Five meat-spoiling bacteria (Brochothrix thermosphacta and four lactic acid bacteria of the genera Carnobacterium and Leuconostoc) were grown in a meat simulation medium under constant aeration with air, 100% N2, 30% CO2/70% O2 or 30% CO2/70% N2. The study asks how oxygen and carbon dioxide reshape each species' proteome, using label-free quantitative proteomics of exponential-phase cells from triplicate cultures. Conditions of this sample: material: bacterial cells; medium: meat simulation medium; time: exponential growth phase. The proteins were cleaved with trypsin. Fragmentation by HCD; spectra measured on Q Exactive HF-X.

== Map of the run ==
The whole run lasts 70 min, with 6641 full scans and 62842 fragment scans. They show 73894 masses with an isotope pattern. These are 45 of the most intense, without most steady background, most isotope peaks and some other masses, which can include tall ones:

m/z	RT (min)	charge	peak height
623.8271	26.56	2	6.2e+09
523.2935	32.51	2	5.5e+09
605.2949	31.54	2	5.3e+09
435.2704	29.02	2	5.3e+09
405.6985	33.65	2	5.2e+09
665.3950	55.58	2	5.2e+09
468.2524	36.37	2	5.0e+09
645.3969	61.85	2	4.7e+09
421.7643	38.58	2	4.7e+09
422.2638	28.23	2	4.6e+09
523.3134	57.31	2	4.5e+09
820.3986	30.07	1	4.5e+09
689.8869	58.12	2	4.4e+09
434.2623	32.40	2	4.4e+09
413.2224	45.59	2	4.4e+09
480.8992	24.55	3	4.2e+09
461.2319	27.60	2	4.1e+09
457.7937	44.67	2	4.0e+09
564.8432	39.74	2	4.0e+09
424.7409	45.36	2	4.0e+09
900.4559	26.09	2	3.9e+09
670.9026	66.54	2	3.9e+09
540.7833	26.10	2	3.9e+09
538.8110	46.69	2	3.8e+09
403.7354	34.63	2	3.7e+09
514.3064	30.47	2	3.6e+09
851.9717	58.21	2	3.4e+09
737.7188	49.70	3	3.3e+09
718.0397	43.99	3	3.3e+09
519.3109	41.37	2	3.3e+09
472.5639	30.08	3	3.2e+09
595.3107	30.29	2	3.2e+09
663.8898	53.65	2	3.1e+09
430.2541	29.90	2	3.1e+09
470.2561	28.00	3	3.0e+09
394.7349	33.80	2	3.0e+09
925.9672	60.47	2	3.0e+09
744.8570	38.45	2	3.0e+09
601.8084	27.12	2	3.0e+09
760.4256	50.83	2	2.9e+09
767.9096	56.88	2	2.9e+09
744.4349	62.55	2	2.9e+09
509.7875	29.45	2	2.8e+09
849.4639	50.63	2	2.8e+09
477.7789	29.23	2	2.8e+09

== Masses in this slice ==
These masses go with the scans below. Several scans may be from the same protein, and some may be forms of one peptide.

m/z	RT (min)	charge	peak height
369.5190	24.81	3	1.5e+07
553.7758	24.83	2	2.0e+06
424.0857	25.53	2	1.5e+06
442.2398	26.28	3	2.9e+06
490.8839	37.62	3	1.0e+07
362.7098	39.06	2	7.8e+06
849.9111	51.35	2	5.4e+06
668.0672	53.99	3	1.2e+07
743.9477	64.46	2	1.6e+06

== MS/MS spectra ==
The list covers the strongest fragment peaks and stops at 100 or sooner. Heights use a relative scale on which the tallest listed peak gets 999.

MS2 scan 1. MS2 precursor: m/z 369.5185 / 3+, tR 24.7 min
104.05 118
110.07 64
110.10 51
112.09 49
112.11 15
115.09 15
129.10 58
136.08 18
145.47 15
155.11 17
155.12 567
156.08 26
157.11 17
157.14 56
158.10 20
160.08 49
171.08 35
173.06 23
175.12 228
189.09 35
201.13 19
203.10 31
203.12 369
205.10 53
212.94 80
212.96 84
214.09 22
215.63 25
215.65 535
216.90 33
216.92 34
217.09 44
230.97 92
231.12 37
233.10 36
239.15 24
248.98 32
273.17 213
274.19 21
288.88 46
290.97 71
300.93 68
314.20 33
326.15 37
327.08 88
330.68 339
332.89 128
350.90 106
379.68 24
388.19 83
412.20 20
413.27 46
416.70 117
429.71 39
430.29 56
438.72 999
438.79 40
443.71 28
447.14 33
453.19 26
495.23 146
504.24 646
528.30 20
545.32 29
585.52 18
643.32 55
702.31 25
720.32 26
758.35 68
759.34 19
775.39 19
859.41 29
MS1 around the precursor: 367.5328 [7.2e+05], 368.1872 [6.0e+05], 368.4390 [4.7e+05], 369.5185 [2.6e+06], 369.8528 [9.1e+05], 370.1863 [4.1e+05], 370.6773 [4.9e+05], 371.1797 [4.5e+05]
Rank 1: VMTDDDVRR, secure, 99%
Source protein: MerR family transcriptional regulator (RAK27_06215, A0AAW9K034)
Peak labels: y1 at 175.12; y3 at 430.29; y3(2+) at 215.65; y4 at 545.32; y4(2+) at 273.17; y5(2+) at 330.68; y6(2+) at 388.19; y7(2+) at 438.72; y8(2+) at 504.24; b2 at 231.12; y1-H2O at 157.11; y2-NH3 at 314.20; y3-NH3 at 413.27; y4-NH3 at 528.30; y5-NH3 at 643.32; y6-NH3 at 758.35; y6-NH3(2+) at 379.68; y7-NH3 at 859.41; y7-H2O(2+) at 429.71; y8-H2O(2+) at 495.23; a2 at 203.12; internal TD-CO at 189.09; internal MT-CO at 205.10; internal TD at 217.09; internal MT at 233.10; internal TDDD at 447.14; immonium M at 104.05; immonium R-NH3 at 112.09

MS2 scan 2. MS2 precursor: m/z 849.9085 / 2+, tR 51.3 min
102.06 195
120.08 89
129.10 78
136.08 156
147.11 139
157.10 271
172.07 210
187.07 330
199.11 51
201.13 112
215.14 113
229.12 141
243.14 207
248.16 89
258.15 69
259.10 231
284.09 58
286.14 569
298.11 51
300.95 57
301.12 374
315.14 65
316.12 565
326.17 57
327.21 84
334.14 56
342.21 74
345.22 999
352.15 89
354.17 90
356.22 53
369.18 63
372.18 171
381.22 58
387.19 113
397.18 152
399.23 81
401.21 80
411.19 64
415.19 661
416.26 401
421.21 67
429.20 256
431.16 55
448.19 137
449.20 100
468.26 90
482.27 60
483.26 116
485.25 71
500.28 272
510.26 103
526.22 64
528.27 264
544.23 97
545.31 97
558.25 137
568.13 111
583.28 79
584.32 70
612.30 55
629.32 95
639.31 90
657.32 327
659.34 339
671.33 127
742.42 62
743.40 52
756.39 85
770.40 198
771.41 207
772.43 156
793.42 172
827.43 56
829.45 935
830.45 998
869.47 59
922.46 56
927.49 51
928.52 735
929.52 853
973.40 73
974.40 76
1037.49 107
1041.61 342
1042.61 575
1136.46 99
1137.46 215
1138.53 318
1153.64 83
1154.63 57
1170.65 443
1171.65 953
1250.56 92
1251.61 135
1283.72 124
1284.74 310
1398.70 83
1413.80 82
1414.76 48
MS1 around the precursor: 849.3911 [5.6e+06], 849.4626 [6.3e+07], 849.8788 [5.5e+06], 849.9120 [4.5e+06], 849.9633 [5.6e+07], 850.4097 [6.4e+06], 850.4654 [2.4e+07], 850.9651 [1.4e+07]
Rank 1: NGEFITDEPIDSFSK, probable, 90%
Source protein: DUF1189 domain-containing protein (RAK27_06310, A0AAW9JNR8)
Peak labels: y1 at 147.11; y3 at 381.22; y4 at 468.26; y5 at 583.28; y7 at 793.42; y8 at 922.46; y9 at 1037.49; y10 at 1138.53; y11 at 1251.61; y12 at 1398.70; b2 at 172.07; b3 at 301.12; b4 at 448.19; y1-H2O at 129.10; b3-NH3 at 284.09; b4-NH3 at 431.16; immonium E at 102.06; immonium F at 120.08
Probable co-eluting peptide: VGEEIEIVGINEAPTK/2 at m/z 849.46, with b2 at 157.10; y2 at 248.16; b3 at 286.14; y3 at 345.22; b4 at 415.19; y4 at 416.26; b5 at 528.27; b6 at 657.32; y6 at 659.34; b7 at 770.40; y7 at 772.43; y8 at 829.45; b8 at 869.47; y9 at 928.52; y10 at 1041.61; y11 at 1170.65

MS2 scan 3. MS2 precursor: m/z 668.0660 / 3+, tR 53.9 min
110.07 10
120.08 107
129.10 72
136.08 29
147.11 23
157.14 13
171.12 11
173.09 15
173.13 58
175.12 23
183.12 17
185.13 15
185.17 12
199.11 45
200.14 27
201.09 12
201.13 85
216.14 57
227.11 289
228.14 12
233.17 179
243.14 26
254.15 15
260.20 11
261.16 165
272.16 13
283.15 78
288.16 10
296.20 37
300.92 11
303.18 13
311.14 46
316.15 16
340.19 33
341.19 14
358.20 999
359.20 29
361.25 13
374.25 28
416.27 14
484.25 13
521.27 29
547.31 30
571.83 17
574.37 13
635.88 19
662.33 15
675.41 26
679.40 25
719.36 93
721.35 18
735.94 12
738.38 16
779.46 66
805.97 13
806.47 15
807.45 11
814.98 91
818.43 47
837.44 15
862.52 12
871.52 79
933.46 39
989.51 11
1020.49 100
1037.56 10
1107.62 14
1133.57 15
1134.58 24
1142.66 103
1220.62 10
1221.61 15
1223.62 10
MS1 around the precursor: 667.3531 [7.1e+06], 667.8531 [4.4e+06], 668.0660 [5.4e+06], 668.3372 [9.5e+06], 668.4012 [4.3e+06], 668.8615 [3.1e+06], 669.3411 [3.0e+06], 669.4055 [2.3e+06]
Rank 1: LFIASLSKPEQLTAAATLK, secure, 99%
Source protein: DUF1189 domain-containing protein (RAK27_06310, A0AAW9JNR8)
Peak labels: y1 at 147.11; y2 at 260.20; y3 at 361.25; y6 at 574.37; y7 at 675.41; y11 at 1142.66; y11(2+) at 571.83; y12(2+) at 635.88; y13(2+) at 679.40; y14(2+) at 735.94; y15(2+) at 779.46; y16(2+) at 814.98; y17(2+) at 871.52; b2 at 261.16; b3 at 374.25; y1-H2O at 129.10; y16-H2O(2+) at 805.97; y16-NH3(2+) at 806.47; y17-H2O(2+) at 862.52; a2 at 233.17; internal IAS-H2O at 254.15; internal IAS at 272.16; internal SLS at 288.16; immonium F at 120.08
Probable co-eluting peptide: LSISDVGDMIQR/2 at m/z 667.35, with y1 at 175.12; b2 at 201.13; y2 at 303.18; y3 at 416.27; y4 at 547.31; y6 at 719.36; y7 at 818.43; y8 at 933.46; y9 at 1020.49

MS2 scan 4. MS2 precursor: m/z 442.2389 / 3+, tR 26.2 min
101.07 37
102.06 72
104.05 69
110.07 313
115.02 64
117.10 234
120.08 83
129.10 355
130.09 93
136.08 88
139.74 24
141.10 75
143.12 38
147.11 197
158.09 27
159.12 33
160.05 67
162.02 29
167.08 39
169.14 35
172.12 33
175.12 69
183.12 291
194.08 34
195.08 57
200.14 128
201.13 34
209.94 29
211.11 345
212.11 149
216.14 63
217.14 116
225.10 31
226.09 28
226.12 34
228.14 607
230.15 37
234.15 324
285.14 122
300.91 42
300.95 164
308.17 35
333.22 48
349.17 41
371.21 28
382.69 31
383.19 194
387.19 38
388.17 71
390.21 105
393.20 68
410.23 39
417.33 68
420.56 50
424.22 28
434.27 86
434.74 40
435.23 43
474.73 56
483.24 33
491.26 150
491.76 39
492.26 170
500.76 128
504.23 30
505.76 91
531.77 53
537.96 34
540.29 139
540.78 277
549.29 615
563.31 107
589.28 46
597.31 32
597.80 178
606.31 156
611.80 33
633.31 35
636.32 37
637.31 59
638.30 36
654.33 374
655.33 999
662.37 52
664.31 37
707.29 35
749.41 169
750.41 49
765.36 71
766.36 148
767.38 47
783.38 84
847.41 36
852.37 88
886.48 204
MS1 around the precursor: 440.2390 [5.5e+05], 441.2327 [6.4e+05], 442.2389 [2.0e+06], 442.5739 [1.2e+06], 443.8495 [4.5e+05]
Rank 1: INPNHSVETVSK, secure, 99%
Source protein: DUF3899 domain-containing protein (RAK27_14720, A0AAW9KCR2)
Peak labels: y1 at 147.11; y2 at 234.15; y3 at 333.22; y4 at 434.27; y5 at 563.31; y7 at 749.41; y8 at 886.48; y9(2+) at 500.76; y10(2+) at 549.29; y11(2+) at 606.31; b2 at 228.14; y1-H2O at 129.10; y1-NH3 at 130.09; y2-H2O at 216.14; y8-H2O(2+) at 434.74; y8-NH3(2+) at 435.23; y9-H2O(2+) at 491.76; y10-H2O(2+) at 540.29; y10-NH3(2+) at 540.78; y11-H2O(2+) at 597.31; y11-NH3(2+) at 597.80; b2-NH3 at 211.11; a2 at 200.14; internal TV-H2O at 183.12; internal TV at 201.13; internal NP at 212.11; internal HS at 225.10; internal PNH at 349.17; internal PNHSVE at 664.31; immonium E at 102.06; immonium H at 110.07

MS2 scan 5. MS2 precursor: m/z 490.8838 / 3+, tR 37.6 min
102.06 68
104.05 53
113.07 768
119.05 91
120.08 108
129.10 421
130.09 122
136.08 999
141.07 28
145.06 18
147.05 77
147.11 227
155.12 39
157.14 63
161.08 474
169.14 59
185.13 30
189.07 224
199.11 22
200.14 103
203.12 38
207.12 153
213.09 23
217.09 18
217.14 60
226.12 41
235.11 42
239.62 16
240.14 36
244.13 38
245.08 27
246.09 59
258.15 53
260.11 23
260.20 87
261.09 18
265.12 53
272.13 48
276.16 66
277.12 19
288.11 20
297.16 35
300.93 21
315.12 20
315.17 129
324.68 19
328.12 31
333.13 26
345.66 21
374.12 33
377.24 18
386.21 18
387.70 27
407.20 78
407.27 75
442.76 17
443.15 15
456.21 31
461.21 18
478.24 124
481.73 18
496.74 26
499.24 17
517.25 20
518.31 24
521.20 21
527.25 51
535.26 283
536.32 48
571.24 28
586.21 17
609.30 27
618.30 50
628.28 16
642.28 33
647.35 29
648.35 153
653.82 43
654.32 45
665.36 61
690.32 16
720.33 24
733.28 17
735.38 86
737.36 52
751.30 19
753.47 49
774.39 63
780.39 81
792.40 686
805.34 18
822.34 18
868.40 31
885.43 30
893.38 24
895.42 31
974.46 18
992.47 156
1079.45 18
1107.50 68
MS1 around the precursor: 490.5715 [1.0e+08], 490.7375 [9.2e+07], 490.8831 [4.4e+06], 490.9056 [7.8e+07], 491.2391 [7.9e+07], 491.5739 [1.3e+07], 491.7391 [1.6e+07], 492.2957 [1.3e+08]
Rank 1: unknown

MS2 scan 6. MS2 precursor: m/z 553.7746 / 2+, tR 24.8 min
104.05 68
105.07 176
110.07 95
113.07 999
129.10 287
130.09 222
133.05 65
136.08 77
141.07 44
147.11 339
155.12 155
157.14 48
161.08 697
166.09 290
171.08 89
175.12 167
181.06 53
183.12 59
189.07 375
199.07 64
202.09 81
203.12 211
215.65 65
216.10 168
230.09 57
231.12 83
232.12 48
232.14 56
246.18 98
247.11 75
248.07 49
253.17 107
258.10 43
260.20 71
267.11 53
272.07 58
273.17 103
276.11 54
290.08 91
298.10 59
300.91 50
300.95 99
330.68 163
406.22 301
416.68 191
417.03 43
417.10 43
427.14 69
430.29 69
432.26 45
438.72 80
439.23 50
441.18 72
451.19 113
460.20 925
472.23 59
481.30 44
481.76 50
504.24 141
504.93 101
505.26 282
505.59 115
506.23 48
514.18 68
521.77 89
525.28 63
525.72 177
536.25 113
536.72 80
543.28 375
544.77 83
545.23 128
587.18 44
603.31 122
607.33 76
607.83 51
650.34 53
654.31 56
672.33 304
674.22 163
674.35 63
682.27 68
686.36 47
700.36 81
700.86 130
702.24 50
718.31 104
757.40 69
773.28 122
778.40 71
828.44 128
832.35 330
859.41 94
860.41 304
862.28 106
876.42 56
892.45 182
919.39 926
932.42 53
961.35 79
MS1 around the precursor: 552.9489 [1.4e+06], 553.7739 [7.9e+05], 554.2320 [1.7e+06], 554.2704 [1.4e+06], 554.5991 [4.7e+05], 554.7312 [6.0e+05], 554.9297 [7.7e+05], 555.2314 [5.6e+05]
Same neutral mass as scan 1, at another charge and at about the same time. Shared peaks include that scan's b2, y1, y3, y4(2+), y5(2+), y7(2+) and y8(2+).
Rank 1: VMTDDDVRR, probable, 90%
Source protein: MerR family transcriptional regulator (RAK27_06215, A0AAW9K034)
Peak labels: y1 at 175.12; y3 at 430.29; y4(2+) at 273.17; y5(2+) at 330.68; y7 at 876.42; y7(2+) at 438.72; y8(2+) at 504.24; b2 at 231.12; b8 at 932.42; y7-NH3 at 859.41; a2 at 203.12; p-H2O(2+) at 544.77; immonium M at 104.05
Probable co-eluting peptide: GMSC[+57.0215]EHC[+57.0215]VK/2 at m/z 554.23, with y1 at 147.11; b2 at 189.07; y2 at 246.18; b3 at 276.11; y3 at 406.22; y4 at 543.28; y5 at 672.33; b6 at 702.24; y6 at 832.35; b7 at 862.28; y7 at 919.39; b8 at 961.35

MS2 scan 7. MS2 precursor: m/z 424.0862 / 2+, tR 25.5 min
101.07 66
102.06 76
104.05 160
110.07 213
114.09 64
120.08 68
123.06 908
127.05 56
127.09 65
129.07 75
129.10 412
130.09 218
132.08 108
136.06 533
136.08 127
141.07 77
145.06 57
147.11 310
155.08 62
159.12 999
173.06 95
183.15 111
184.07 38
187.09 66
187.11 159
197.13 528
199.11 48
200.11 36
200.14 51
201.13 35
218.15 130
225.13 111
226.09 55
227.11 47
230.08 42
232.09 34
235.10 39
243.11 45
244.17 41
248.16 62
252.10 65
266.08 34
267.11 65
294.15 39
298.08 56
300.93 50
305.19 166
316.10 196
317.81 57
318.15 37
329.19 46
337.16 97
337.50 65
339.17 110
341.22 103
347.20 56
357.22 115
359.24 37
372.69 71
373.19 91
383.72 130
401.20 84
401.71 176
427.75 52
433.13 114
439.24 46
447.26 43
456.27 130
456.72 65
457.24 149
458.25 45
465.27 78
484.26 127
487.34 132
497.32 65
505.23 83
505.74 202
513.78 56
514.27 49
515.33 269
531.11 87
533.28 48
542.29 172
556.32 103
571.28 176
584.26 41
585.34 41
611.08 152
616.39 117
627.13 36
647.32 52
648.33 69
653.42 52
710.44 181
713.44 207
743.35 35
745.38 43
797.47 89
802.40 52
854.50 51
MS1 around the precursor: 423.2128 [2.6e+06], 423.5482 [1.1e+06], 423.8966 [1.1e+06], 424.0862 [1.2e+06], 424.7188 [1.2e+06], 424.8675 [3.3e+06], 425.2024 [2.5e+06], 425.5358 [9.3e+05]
Rank 1: unknown

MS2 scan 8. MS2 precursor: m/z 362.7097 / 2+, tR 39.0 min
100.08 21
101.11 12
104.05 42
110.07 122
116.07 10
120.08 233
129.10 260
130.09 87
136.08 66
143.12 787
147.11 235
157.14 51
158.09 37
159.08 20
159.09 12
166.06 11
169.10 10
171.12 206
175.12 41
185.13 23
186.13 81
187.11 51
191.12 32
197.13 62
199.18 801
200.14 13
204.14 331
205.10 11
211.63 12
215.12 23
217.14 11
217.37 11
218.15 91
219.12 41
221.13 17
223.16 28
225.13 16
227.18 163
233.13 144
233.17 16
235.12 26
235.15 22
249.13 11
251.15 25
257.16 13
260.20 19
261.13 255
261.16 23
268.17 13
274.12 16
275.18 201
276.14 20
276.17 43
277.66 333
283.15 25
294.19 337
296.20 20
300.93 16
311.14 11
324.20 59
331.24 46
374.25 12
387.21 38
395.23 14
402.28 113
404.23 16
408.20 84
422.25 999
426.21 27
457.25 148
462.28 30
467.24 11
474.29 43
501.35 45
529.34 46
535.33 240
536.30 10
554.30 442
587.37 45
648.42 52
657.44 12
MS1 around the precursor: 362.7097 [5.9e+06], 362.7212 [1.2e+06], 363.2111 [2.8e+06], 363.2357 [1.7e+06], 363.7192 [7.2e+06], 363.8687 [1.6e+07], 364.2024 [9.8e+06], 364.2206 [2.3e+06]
Rank 1: not identified

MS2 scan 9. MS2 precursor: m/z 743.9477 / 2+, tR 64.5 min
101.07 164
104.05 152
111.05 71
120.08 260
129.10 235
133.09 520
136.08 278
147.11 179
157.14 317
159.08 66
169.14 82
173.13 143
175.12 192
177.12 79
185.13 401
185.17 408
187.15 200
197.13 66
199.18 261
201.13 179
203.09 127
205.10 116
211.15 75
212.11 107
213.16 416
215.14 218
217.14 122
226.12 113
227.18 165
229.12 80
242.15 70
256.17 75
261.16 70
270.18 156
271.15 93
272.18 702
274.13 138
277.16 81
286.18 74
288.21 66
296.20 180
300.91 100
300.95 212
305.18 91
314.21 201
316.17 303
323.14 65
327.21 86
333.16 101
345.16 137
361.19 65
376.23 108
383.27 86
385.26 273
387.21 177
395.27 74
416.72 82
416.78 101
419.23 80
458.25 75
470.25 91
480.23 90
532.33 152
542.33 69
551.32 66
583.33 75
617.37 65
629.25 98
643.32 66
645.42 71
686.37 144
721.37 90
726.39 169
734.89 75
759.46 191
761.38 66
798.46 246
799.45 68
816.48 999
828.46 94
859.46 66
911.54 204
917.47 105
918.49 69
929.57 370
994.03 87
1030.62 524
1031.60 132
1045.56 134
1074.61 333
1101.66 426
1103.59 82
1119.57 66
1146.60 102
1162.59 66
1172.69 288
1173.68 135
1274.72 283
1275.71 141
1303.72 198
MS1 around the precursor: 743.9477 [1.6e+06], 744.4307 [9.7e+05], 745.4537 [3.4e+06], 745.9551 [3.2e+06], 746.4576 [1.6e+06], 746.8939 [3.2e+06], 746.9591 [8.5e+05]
Rank 1: IVTVYLYYLALR, secure, 99%
Source protein: DUF1189 domain-containing protein (RAK27_06310, A0AAW9JNR8)
Peak labels: y1 at 175.12; y2 at 288.21; y6 at 798.46; y7 at 911.54; y8 at 1074.61; y9 at 1173.68; y10 at 1274.72; b2 at 213.16; b3 at 314.21; b3-H2O at 296.20; b4-H2O at 395.27; a2 at 185.17; immonium Y at 136.08

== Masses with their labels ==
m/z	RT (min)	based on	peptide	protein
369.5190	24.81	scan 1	VMTDDDVRR	MerR family transcriptional regulator (A0AAW9K034)
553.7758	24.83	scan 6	VMTDDDVRR	MerR family transcriptional regulator (A0AAW9K034)
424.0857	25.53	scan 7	not assigned	-
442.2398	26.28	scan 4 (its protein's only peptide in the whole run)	INPNHSVETVSK	DUF3899 domain-containing protein (A0AAW9KCR2) (rests on one peptide)
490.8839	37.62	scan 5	not assigned	-
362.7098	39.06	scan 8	not assigned	-
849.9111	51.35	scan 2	NGEFITDEPIDSFSK	DUF1189 domain-containing protein (A0AAW9JNR8)
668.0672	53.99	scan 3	LFIASLSKPEQLTAAATLK	DUF1189 domain-containing protein (A0AAW9JNR8)
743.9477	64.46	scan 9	IVTVYLYYLALR	DUF1189 domain-containing protein (A0AAW9JNR8)

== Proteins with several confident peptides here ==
- Scans 2, 3 and 9: 3 peptides of DUF1189 domain-containing protein (RAK27_06310, A0AAW9JNR8). These scans cover residues 11-29, 77-91 and 242-253 of its 259 residues.